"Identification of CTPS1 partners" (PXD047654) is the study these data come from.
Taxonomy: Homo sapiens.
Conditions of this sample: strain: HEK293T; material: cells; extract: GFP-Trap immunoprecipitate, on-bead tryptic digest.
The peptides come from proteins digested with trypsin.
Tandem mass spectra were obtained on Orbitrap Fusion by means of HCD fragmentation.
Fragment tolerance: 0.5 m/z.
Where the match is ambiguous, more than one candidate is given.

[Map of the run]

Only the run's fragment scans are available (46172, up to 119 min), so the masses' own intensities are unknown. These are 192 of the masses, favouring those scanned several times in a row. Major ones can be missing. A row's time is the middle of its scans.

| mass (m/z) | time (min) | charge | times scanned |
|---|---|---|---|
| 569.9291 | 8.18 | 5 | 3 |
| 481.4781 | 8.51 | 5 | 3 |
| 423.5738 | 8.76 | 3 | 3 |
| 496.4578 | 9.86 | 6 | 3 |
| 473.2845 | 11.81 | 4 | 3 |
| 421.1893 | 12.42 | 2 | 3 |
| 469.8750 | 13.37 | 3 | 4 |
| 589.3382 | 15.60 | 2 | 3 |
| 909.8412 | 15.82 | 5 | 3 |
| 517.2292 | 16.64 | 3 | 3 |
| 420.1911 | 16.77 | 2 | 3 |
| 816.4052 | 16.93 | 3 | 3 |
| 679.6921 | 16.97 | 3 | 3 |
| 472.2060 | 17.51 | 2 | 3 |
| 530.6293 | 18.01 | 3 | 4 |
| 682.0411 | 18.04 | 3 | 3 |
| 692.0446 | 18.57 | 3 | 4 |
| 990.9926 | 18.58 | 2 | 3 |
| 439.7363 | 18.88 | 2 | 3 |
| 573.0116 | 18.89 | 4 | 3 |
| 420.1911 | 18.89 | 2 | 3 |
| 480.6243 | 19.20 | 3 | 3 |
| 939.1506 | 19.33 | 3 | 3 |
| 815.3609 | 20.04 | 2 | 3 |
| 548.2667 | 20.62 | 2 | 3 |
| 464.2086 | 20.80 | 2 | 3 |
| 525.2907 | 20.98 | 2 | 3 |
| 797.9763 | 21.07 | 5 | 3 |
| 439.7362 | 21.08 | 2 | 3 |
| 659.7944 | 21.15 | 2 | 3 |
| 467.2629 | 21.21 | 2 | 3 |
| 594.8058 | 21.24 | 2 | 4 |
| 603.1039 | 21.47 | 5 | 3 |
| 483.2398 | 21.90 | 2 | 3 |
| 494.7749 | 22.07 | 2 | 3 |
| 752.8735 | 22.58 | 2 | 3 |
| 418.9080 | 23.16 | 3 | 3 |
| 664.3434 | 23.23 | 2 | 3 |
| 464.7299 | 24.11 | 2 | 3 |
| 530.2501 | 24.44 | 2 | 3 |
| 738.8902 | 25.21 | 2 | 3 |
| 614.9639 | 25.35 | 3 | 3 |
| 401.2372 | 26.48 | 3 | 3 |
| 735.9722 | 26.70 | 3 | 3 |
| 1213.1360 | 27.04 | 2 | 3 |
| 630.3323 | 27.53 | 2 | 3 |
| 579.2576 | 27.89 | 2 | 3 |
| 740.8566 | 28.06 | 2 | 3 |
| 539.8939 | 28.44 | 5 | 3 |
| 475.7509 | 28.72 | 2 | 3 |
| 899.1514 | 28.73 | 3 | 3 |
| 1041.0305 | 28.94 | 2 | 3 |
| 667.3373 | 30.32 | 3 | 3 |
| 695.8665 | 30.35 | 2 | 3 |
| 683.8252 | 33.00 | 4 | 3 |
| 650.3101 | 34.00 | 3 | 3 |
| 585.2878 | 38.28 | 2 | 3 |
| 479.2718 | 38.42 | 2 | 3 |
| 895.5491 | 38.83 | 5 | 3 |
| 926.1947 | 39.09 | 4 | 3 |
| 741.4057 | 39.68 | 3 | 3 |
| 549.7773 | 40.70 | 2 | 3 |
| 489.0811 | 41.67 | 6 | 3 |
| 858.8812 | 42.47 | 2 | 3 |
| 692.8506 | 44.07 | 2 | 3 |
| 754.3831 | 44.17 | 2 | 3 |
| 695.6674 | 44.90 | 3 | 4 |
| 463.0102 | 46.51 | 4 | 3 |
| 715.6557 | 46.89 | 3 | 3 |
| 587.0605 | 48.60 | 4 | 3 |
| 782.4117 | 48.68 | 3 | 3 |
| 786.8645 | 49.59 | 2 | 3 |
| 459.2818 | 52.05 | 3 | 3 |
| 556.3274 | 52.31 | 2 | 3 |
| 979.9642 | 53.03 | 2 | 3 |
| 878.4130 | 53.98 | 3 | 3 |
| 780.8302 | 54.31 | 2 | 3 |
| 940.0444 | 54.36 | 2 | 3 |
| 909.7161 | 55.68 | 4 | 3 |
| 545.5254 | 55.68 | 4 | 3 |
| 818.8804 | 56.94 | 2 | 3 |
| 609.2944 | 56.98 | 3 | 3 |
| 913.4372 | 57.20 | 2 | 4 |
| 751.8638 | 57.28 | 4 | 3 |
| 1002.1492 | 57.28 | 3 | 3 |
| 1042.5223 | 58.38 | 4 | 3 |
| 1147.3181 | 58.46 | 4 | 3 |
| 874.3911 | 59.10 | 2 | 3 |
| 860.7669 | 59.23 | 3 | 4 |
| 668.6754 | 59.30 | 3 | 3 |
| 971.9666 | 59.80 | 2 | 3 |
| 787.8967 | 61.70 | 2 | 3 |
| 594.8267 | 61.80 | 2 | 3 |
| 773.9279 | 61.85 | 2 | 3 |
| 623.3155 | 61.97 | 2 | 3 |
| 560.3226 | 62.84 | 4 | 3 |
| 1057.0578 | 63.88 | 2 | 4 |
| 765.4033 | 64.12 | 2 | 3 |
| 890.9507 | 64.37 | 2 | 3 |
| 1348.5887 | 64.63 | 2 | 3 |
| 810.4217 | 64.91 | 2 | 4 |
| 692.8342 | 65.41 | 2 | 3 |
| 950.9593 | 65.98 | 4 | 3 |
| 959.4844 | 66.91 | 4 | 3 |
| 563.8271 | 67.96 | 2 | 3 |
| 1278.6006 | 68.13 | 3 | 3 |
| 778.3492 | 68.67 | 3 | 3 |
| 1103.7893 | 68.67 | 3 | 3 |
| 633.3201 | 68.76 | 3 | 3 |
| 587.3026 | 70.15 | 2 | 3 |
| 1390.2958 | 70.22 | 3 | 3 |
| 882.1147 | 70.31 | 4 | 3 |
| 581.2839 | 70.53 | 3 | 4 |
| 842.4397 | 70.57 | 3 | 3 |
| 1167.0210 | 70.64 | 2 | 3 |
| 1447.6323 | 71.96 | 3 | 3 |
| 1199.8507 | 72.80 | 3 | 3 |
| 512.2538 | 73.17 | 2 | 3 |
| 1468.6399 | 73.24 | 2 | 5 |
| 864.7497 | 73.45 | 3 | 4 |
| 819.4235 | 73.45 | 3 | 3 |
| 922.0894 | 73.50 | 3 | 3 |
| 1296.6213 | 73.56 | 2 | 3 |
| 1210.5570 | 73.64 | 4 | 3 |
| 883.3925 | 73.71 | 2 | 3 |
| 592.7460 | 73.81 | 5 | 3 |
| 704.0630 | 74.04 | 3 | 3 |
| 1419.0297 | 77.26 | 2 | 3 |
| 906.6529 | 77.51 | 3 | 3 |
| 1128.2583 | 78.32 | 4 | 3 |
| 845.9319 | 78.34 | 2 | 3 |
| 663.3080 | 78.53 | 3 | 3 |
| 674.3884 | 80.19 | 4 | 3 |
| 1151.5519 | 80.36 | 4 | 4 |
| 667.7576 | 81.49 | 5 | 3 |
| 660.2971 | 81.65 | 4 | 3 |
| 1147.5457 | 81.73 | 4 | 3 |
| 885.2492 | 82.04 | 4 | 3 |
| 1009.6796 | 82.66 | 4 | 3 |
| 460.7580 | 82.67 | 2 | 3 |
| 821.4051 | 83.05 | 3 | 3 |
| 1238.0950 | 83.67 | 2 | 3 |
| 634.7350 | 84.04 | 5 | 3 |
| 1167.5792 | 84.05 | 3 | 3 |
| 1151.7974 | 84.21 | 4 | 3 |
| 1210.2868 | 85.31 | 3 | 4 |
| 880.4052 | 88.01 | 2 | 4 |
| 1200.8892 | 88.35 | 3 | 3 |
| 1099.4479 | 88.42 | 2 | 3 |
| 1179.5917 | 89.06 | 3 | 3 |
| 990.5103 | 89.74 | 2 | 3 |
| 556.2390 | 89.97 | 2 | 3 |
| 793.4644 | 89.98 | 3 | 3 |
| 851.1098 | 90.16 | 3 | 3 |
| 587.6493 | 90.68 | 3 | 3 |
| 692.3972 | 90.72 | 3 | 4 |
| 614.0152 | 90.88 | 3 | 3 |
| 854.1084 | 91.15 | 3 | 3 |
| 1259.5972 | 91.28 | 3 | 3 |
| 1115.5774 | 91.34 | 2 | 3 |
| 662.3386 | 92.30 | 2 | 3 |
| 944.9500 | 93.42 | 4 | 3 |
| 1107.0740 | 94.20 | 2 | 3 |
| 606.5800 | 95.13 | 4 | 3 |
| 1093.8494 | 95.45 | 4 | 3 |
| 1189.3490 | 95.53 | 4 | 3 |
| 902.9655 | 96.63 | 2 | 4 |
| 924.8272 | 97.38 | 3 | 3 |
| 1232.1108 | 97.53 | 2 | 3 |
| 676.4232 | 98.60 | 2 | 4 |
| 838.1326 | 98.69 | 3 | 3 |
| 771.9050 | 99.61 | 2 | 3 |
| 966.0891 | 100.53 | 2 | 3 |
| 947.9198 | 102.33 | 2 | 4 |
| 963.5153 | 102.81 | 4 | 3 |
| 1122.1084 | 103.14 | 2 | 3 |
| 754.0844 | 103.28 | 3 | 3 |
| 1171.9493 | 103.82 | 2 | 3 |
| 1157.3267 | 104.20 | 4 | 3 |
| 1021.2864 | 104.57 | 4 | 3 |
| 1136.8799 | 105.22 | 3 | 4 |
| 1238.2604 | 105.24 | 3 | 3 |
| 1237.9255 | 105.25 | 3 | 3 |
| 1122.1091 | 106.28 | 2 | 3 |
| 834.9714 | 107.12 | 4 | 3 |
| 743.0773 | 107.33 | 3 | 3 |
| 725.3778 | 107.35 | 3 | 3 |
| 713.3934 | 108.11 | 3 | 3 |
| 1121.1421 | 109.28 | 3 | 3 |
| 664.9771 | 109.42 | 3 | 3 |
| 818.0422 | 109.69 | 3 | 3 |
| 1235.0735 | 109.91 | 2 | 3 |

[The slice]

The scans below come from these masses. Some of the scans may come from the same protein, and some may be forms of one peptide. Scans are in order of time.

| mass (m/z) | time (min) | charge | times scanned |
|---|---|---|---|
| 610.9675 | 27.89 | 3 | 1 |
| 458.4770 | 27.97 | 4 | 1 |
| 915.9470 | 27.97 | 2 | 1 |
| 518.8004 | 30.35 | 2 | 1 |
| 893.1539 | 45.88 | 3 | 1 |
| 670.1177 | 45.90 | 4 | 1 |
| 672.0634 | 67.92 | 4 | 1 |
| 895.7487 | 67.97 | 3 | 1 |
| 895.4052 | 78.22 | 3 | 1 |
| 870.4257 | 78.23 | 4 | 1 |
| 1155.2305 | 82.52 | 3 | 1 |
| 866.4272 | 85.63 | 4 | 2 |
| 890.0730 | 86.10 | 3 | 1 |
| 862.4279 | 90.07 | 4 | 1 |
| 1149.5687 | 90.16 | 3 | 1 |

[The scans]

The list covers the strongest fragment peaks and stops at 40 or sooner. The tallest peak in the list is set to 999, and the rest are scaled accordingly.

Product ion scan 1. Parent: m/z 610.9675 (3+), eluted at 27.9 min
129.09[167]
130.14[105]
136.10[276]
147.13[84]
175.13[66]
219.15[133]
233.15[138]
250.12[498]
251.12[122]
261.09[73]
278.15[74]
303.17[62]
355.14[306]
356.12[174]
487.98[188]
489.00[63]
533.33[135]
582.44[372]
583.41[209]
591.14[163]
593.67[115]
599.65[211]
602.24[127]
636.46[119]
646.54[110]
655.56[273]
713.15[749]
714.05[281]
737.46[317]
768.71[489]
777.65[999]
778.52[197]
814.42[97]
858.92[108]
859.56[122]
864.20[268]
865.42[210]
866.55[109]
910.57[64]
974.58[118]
Rank 1: NYEDEDSLKTLRYGK (confidence 99%)
Protein: DNA topoisomerase 2-alpha (TOP2A, P11388)
Assignments: 147.13 y1, 636.46 y5, 737.46 y6, 533.33 y9 2+, 591.14 y10 2+, 655.56 y11 2+, 713.15 y12 2+, 777.65 y13 2+, 858.92 y14 2+, 278.15 b2, 814.42 b13 2+, 129.09 y1-H2O, 261.09 b2-NH3, 250.12 a2, 136.10 imm. Y

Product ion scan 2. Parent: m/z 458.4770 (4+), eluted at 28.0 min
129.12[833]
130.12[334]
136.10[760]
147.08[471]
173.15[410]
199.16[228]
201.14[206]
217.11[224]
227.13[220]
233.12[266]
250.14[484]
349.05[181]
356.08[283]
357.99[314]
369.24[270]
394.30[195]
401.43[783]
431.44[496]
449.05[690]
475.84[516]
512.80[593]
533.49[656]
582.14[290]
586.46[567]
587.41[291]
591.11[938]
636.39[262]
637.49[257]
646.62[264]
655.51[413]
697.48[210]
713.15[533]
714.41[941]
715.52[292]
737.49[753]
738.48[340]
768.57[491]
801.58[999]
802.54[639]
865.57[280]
The same neutral mass as scan 1, at another charge and at about the same time. Recurring here: scan 1's y1, y5, y6, y9 2+, y10 2+, y11 2+ and y12 2+.
Rank 1: NYEDEDSLKTLRYGK (confidence 99%)
Protein: DNA topoisomerase 2-alpha (TOP2A, P11388)
Assignments: 147.08 y1, 636.39 y5, 737.49 y6, 369.24 y6 2+, 865.57 y7, 533.49 y9 2+, 356.08 y9 3+, 591.11 y10 2+, 394.30 y10 3+, 655.51 y11 2+, 713.15 y12 2+, 475.84 y12 3+, 129.12 y1-H2O, 349.05 y3-H2O, 250.14 a2, 646.62 y11-H2O 2+ or b11-NH3 2+, 136.10 imm. Y, 738.48 y6 M+1

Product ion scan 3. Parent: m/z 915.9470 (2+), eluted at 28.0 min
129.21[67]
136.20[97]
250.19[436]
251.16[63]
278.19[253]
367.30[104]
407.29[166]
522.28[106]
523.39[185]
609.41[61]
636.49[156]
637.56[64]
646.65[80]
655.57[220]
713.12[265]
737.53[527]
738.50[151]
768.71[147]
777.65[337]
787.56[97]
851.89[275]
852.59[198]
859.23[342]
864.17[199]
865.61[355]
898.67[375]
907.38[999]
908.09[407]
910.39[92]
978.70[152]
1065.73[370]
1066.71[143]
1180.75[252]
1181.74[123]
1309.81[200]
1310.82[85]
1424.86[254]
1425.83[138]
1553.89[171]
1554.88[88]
The same neutral mass as scan 2, in a different charge state and at about the same time. Recurring here: scan 2's y5, y6, y7, y11 2+ and y12 2+.
Rank 1: NYEDEDSLKTLRYGK (confidence 99%)
Protein: DNA topoisomerase 2-alpha (TOP2A, P11388)
Assignments: 367.30 y3, 523.39 y4, 636.49 y5, 737.53 y6, 865.61 y7, 978.70 y8, 1065.73 y9, 1180.75 y10, 1309.81 y11, 655.57 y11 2+, 1424.86 y12, 713.12 y12 2+, 1553.89 y13, 777.65 y13 2+, 859.23 y14 2+, 278.19 b2, 407.29 b3, 522.28 b4, 129.21 y1-H2O, 768.71 y13-H2O 2+, 250.19 a2, 907.38 precursor-H2O 2+, 136.20 imm. Y, 637.56 y5 M+1, 738.50 y6 M+1, 1066.71 y9 M+1, 1181.74 y10 M+1, 1310.82 y11 M+1, 1425.83 y12 M+1, 1554.88 y13 M+1

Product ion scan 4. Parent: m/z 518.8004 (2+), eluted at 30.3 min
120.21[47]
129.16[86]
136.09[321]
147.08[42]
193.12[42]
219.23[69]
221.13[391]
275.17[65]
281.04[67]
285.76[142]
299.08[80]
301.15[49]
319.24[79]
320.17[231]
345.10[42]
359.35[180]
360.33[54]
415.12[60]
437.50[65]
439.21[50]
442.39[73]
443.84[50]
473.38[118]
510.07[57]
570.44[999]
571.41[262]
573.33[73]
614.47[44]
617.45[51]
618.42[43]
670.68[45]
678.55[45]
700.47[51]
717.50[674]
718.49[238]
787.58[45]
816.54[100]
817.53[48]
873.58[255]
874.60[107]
Rank 1: YGVFPLRGK (confidence 99%)
Protein: DNA topoisomerase 2-alpha (TOP2A, P11388) (or a close relative)
Assignments: 147.08 y1, 473.38 y4, 570.44 y5, 285.76 y5 2+, 717.50 y6, 359.35 y6 2+, 816.54 y7, 873.58 y8, 221.13 b2, 320.17 b3, 129.16 y1-H2O, 700.47 y6-NH3, 193.12 a2, 120.21 imm. F, 571.41 y5 M+1, 718.49 y6 M+1, 817.53 y7 M+1, 874.60 y8 M+1

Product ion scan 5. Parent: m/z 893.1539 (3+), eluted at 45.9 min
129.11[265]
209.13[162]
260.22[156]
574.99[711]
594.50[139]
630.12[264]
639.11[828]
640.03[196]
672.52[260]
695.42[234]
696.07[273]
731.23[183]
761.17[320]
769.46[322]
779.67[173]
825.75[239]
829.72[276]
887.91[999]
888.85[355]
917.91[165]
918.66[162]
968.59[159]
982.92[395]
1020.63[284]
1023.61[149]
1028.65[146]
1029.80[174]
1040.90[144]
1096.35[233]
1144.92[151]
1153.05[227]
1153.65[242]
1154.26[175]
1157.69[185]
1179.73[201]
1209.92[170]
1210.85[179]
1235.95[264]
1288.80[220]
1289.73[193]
Rank 1: ILNVREASHKQIMENAEINNIIK (confidence 99%)
Protein: DNA topoisomerase 2-alpha (TOP2A, P11388) (or a close relative)
Assignments: 260.22 y2, 1028.65 y9, 1157.69 y10, 1288.80 y11, 829.72 y14 2+, 1020.63 b9, 574.99 b10 2+, 639.11 b11 2+, 695.42 b12 2+, 761.17 b13 2+, 825.75 b14 2+, 917.91 b16 2+, 982.92 b17 2+, 1096.35 b19 2+, 731.23 b19 3+, 1153.05 b20 2+, 769.46 b20 3+, 1209.92 b21 2+, 129.11 y1-H2O, 209.13 b2-H2O, 630.12 b11-H2O 2+, 1289.73 y11 M+1

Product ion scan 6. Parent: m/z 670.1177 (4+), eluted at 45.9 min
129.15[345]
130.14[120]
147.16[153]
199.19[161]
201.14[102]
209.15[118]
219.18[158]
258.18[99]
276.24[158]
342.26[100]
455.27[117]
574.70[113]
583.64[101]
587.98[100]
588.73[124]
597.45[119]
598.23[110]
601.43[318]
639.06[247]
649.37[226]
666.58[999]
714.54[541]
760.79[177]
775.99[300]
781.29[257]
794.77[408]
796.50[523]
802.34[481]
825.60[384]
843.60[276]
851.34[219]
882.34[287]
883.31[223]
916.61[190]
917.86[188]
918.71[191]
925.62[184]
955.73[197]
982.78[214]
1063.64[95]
The same neutral mass as scan 5, at another charge and at about the same time. Recurring here: that scan's b11 2+, b13 2+, b14 2+, b16 2+ and b17 2+.
Rank 1: ILNVREASHKQIMENAEINNIIK (confidence 99%)
Protein: DNA topoisomerase 2-alpha (TOP2A, P11388) (or a close relative)
Assignments: 147.16 y1, 601.43 y5, 714.54 y6, 843.60 y7, 796.50 b7, 639.06 b11 2+, 760.79 b13 2+, 825.60 b14 2+, 882.34 b15 2+, 588.73 b15 3+, 917.86 b16 2+, 982.78 b17 2+, 129.15 y1-H2O, 209.15 b2-H2O, 199.19 a2

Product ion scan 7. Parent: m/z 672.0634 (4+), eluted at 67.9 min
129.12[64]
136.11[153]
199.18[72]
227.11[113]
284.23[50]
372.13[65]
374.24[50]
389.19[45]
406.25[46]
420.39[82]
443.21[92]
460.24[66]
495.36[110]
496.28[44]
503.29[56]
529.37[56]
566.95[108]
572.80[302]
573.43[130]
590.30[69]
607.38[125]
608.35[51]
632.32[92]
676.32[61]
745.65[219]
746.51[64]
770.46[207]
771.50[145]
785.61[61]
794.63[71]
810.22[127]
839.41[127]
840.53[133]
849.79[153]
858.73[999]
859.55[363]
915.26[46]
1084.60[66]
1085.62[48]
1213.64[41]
Rank 1: QEMAFYSLPEFEEWKSSTPNHK (confidence 99%)
Protein: DNA topoisomerase 2-alpha (TOP2A, P11388)
Assignments: 284.23 y2, 495.36 y4, 770.46 y7, 1084.60 y9, 1213.64 y10, 745.65 y12 2+, 858.73 y14 2+, 572.80 y14 3+, 915.26 y15 2+, 389.19 b3, 460.24 b4, 129.12 y1-H2O, 372.13 b3-NH3, 443.21 b4-NH3, 590.30 b5-NH3, 839.41 b7-H2O, 607.38 b5 or y10 2+, 810.22 y13 2+ or y20 3+, 849.79 y14-H2O 2+ or y14-NH3 2+, 136.11 imm. Y, 496.28 y4 M+1, 1085.62 y9 M+1

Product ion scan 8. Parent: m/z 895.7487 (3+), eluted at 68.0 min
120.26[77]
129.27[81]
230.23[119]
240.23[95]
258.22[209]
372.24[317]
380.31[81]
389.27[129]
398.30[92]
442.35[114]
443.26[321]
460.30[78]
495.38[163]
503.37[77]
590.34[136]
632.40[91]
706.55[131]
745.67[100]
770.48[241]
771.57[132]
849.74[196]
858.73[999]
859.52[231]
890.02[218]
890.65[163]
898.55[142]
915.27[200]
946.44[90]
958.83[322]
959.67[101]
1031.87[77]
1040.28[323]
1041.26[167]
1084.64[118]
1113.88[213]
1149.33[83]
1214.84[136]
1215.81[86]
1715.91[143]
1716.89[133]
The same neutral mass as scan 7, in a different charge state and at about the same time. Shared peaks include scan 7's b3, b4, y4, y7, y9, y12 2+, y14 2+ and y15 2+.
Rank 1: QEMAFYSLPEFEEWKSSTPNHK (confidence 99%)
Protein: DNA topoisomerase 2-alpha (TOP2A, P11388)
Assignments: 398.30 y3, 495.38 y4, 770.48 y7, 898.55 y8, 1084.64 y9, 745.67 y12 2+, 1715.91 y14, 858.73 y14 2+, 915.27 y15 2+, 1040.28 y17 2+, 1113.88 y18 2+, 1149.33 y19 2+, 1214.84 y20 2+, 258.22 b2, 389.27 b3, 460.30 b4, 129.27 y1-H2O, 380.31 y3-H2O, 849.74 y14-H2O 2+, 1031.87 y17-NH3 2+, 240.23 b2-H2O, 372.24 b3-NH3, 443.26 b4-NH3, 590.34 b5-NH3, 230.23 a2, 442.35 b4-H2O or y11-H2O 3+, 958.83 y16 2+ or b15 2+, 890.02 precursor-H2O 3+, 120.26 imm. F, 771.57 y7 M+1, 1716.89 y14 M+1

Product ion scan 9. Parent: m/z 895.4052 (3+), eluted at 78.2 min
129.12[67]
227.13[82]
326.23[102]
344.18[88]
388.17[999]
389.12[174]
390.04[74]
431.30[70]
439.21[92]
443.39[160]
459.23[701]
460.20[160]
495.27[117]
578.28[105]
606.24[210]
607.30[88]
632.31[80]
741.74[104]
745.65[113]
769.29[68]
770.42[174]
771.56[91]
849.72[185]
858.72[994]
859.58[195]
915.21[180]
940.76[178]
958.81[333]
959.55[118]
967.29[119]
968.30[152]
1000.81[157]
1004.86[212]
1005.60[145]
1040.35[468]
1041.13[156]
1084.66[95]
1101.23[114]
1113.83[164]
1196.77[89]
Against scan 8, the neutral mass is about 1.03 Da lighter. Shared peaks include that scan's y4, y7, y9, y12 2+, y15 2+, y17 2+ and y18 2+.
Rank 1: (pyro)-QEM(ox)AFYSLPEFEEWKSSTPNHK (confidence 99%)
Protein: DNA topoisomerase 2-alpha (TOP2A, P11388)
Assignments: 495.27 y4, 770.42 y7, 1084.66 y9, 745.65 y12 2+, 915.21 y15 2+, 958.81 y16 2+, 1040.35 y17 2+, 1113.83 y18 2+, 388.17 b3, 459.23 b4, 606.24 b5, 769.29 b6, 129.12 y1-H2O, 431.30 a4, 578.28 a5 or y5-H2O, 858.72 y14 2+ or y21 3+, 389.12 b3 M+1, 460.20 b4 M+1, 607.30 b5 M+1, 771.56 y7 M+1

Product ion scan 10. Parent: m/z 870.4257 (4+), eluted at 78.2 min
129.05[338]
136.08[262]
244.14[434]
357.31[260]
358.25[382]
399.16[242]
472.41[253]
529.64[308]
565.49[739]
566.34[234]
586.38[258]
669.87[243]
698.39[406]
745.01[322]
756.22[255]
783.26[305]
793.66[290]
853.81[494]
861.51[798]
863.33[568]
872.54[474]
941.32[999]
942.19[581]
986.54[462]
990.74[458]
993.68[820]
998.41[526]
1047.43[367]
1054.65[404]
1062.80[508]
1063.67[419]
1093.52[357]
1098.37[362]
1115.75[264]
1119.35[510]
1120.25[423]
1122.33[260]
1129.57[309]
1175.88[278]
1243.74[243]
Rank 1: NHM(ox)WIFVNALIENPTFDSQTKENM(ox)TLQPK (confidence 90%)
Protein: DNA topoisomerase 2-alpha (TOP2A, P11388)
Assignments: 244.14 y2, 586.38 y5, 941.32 y16 2+, 998.41 y17 2+, 1062.80 y18 2+, 1119.35 y19 2+, 1175.88 y20 2+, 1122.33 y28 3+, 399.16 b3, 698.39 b5, 529.64 b8 2+, 1129.57 b9, 565.49 b9 2+, 129.05 y1-H2O

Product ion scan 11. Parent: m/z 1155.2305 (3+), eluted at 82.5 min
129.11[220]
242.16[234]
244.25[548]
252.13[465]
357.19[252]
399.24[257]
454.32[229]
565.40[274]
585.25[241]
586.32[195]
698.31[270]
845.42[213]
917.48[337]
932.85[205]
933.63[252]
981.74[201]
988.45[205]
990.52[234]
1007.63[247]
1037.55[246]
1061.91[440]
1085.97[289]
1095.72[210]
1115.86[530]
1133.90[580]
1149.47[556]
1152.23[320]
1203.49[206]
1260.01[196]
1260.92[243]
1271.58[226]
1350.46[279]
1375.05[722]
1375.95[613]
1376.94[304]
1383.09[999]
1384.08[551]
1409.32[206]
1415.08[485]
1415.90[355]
Rank 1: NHM(ox)WIFVNALIENPTFDSQTKENMTLQPK selected as M+1 (confidence 40%) or NHM(ox)WIFVNALIEN(deam)PTFDSQTKENMTLQPK (confidence 20%) or NHM(ox)WIFVNALIENPTFDSQTKEN(deam)MTLQPK (confidence 10%) or NHM(ox)WIFVNALIENPTFDSQ(deam)TKENMTLQPK (confidence 10%)
Protein: DNA topoisomerase 2-alpha (TOP2A, P11388)
Assignments for the leading candidate: 244.25 y2, 932.85 y16 2+, 1203.49 y21 2+, 1260.01 y22 2+, 1383.09 y24 2+, 252.13 b2, 399.24 b3, 585.25 b4, 698.31 b5, 845.42 b6, 565.40 b9 2+, 129.11 y1-H2O

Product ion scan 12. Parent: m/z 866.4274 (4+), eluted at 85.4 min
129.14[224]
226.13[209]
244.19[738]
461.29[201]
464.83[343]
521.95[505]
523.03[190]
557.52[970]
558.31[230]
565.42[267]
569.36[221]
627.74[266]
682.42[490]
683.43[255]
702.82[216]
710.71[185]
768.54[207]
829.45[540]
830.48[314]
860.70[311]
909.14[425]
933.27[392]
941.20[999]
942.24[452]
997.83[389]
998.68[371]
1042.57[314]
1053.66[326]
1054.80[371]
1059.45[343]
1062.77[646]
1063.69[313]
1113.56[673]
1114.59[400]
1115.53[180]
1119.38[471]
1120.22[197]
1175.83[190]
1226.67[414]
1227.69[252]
Against scan 10, this peptide measures about 15.99 Da lighter. Recurring here: scan 10's y2, y16 2+, y18 2+, y19 2+ and y20 2+. Moved by the same mass, divided by the ion's charge: that scan's b5 to 682.42, b8 2+ to 521.95, b9 to 1113.56, b9 2+ to 557.52.
Rank 1: NHMWIFVNALIENPTFDSQTKENM(ox)TLQPK (confidence 90%)
Protein: DNA topoisomerase 2-alpha (TOP2A, P11388)
Assignments: 244.19 y2, 768.54 y13 2+, 941.20 y16 2+, 627.74 y16 3+, 997.83 y17 2+, 1062.77 y18 2+, 1119.38 y19 2+, 1175.83 y20 2+, 682.42 b5, 829.45 b6, 464.83 b7 2+, 1042.57 b8, 521.95 b8 2+, 1113.56 b9, 557.52 b9 2+, 1226.67 b10, 129.14 y1-H2O, 226.13 y2-H2O, 569.36 b4 or y5-NH3, 683.43 b5 M+1, 830.48 b6 M+1, 1114.59 b9 M+1, 1227.69 b10 M+1

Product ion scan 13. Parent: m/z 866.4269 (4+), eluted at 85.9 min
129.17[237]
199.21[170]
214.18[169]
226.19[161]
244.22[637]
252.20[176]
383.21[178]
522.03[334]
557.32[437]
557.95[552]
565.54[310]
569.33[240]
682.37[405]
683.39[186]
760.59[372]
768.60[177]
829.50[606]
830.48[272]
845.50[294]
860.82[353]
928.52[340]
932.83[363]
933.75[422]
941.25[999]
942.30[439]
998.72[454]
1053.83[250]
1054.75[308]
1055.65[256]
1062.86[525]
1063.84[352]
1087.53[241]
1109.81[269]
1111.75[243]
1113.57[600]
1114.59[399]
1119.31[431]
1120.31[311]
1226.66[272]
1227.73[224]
Same precursor as scan 12. The peaks in common include that scan's b9, b9 2+, b10, y2, y13 2+, y16 2+, y18 2+ and y19 2+.
Rank 1: NHMWIFVNALIENPTFDSQTKENM(ox)TLQPK (confidence 90%)
Protein: DNA topoisomerase 2-alpha (TOP2A, P11388)
Assignments: 244.22 y2, 768.60 y13 2+, 941.25 y16 2+, 1062.86 y18 2+, 1119.31 y19 2+, 252.20 b2, 383.21 b3, 569.33 b4, 682.37 b5, 829.50 b6, 928.52 b7, 522.03 b8 2+, 1113.57 b9, 557.32 b9 2+, 1226.66 b10, 129.17 y1-H2O, 226.19 y2-H2O, 1087.53 y9-NH3, 1053.83 y18-H2O 2+, 683.39 b5 M+1, 1114.59 b9 M+1, 1227.73 b10 M+1

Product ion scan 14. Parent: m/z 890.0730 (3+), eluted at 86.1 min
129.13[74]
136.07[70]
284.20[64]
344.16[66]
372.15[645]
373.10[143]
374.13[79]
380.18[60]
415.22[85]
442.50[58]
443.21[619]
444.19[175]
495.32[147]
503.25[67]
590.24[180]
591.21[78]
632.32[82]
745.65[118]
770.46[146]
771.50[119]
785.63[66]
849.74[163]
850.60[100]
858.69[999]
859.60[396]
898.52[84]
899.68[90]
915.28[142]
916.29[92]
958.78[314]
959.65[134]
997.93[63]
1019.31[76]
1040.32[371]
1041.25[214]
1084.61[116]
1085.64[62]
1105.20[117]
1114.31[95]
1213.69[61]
Against scan 9, the neutral mass is about 16.00 Da lighter. Shared peaks include scan 9's y4, y7, y9, y12 2+, y15 2+, y16 2+ and y17 2+. Shifted by that mass: that scan's b3 to 372.15, b4 to 443.21, b5 to 590.24.
Rank 1: (pyro)-QEMAFYSLPEFEEWKSSTPNHK (confidence 99%)
Protein: DNA topoisomerase 2-alpha (TOP2A, P11388)
Assignments: 284.20 y2, 495.32 y4, 770.46 y7, 898.52 y8, 1084.61 y9, 1213.69 y10, 745.65 y12 2+, 858.69 y14 2+, 915.28 y15 2+, 958.78 y16 2+, 1040.32 y17 2+, 372.15 b3, 443.21 b4, 590.24 b5, 129.13 y1-H2O, 380.18 y3-H2O, 344.16 a3, 415.22 a4, 136.07 imm. Y, 373.10 b3 M+1, 444.19 b4 M+1, 591.21 b5 M+1, 1085.64 y9 M+1

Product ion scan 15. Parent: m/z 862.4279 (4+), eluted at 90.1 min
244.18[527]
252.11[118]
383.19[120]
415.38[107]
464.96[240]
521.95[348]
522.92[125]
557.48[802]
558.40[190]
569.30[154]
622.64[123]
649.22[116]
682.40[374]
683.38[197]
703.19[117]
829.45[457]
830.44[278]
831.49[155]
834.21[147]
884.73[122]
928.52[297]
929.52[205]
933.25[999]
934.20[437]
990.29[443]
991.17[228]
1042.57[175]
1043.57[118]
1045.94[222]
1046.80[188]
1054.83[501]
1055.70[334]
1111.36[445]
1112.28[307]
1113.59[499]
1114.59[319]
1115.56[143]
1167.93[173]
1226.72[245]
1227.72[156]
Relative to scan 13, the neutral mass is about 16.00 Da lighter. Recurring here: that scan's b5, b6, b7, b8 2+, b9, b9 2+, b10 and y2. Shifted by that mass, divided by the ion's charge: scan 13's y16 2+ to 933.25, y18 2+ to 1054.83, y19 2+ to 1111.36.
Rank 1: NHMWIFVNALIENPTFDSQTKENMTLQPK (confidence 99%)
Protein: DNA topoisomerase 2-alpha (TOP2A, P11388)
Assignments: 244.18 y2, 703.19 y12 2+, 834.21 y14 2+, 884.73 y15 2+, 933.25 y16 2+, 622.64 y16 3+, 990.29 y17 2+, 1054.83 y18 2+, 1111.36 y19 2+, 1167.93 y20 2+, 252.11 b2, 383.19 b3, 569.30 b4, 682.40 b5, 829.45 b6, 415.38 b6 2+, 928.52 b7, 464.96 b7 2+, 1042.57 b8, 521.95 b8 2+, 1113.59 b9, 557.48 b9 2+, 1226.72 b10, 683.38 b5 M+1, 830.44 b6 M+1, 929.52 b7 M+1, 1043.57 b8 M+1, 1114.59 b9 M+1, 1227.72 b10 M+1

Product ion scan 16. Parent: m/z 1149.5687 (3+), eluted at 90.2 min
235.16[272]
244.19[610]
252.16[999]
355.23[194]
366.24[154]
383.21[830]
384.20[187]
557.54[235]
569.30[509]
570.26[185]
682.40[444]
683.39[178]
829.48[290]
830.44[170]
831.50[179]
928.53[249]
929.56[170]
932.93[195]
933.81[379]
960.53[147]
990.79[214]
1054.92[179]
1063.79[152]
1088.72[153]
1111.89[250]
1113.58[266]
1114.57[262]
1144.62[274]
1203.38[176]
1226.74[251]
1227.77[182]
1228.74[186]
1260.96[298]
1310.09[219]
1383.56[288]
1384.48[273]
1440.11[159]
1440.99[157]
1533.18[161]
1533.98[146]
Same neutral mass as scan 15, at another charge and at about the same time. The peaks in common include scan 15's b6, b7, b9, b9 2+, b10, y2, y16 2+ and y18 2+.
Rank 1: NHMWIFVNALIENPTFDSQTKENMTLQPK (confidence 99%)
Protein: DNA topoisomerase 2-alpha (TOP2A, P11388)
Assignments: 244.19 y2, 831.50 y7, 960.53 y8, 1088.72 y9, 932.93 y16 2+, 1054.92 y18 2+, 1203.38 y21 2+, 1310.09 y23 2+, 1383.56 y24 2+, 1440.11 y25 2+, 1533.18 y26 2+, 1111.89 y28 3+, 252.16 b2, 383.21 b3, 569.30 b4, 682.40 b5, 829.48 b6, 928.53 b7, 1113.58 b9, 557.54 b9 2+, 1226.74 b10, 235.16 b2-NH3, 366.24 b3-NH3, 355.23 a3 or y3-NH3, 384.20 b3 M+1, 570.26 b4 M+1, 683.39 b5 M+1, 830.44 b6 M+1, 929.56 b7 M+1, 1227.77 b10 M+1

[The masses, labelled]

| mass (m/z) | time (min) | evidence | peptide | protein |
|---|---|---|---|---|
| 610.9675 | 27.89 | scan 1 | NYEDEDSLKTLRYGK | TOP2A |
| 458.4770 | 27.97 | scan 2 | NYEDEDSLKTLRYGK | TOP2A |
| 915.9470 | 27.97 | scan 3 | NYEDEDSLKTLRYGK | TOP2A |
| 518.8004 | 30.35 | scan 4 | YGVFPLRGK | TOP2A (or a close relative) |
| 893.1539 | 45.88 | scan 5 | ILNVREASHKQIMENAEINNIIK | TOP2A (or a close relative) |
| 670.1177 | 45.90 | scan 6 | ILNVREASHKQIMENAEINNIIK | TOP2A (or a close relative) |
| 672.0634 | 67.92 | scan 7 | QEMAFYSLPEFEEWKSSTPNHK | TOP2A |
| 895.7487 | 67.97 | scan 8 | QEMAFYSLPEFEEWKSSTPNHK | TOP2A |
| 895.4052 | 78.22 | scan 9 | (pyro)-QEM(ox)AFYSLPEFEEWKSSTPNHK | TOP2A |
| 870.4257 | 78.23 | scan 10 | NHM(ox)WIFVNALIENPTFDSQTKENM(ox)TLQPK | TOP2A |
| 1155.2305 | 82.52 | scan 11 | NHM(ox)WIFVNALIENPTFDSQTKENMTLQPK selected as M+1 (modification uncertain) | TOP2A |
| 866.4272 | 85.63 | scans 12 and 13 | NHMWIFVNALIENPTFDSQTKENM(ox)TLQPK | TOP2A |
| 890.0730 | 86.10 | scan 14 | (pyro)-QEMAFYSLPEFEEWKSSTPNHK | TOP2A |
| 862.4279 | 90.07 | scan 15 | NHMWIFVNALIENPTFDSQTKENMTLQPK | TOP2A |
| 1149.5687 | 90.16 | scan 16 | NHMWIFVNALIENPTFDSQTKENMTLQPK | TOP2A |

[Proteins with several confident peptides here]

- Scans 1, 2, 3, 4, 5, 6, 7, 8, 9, 10, 11, 12, 13, 14, 15 and 16: 5 peptides of DNA topoisomerase 2-alpha (TOP2A, P11388). These scans cover residues 358-386, 481-512, 521-535 and 585-606 of its 1531 residues. 2 of the peptides could also come from a close relative.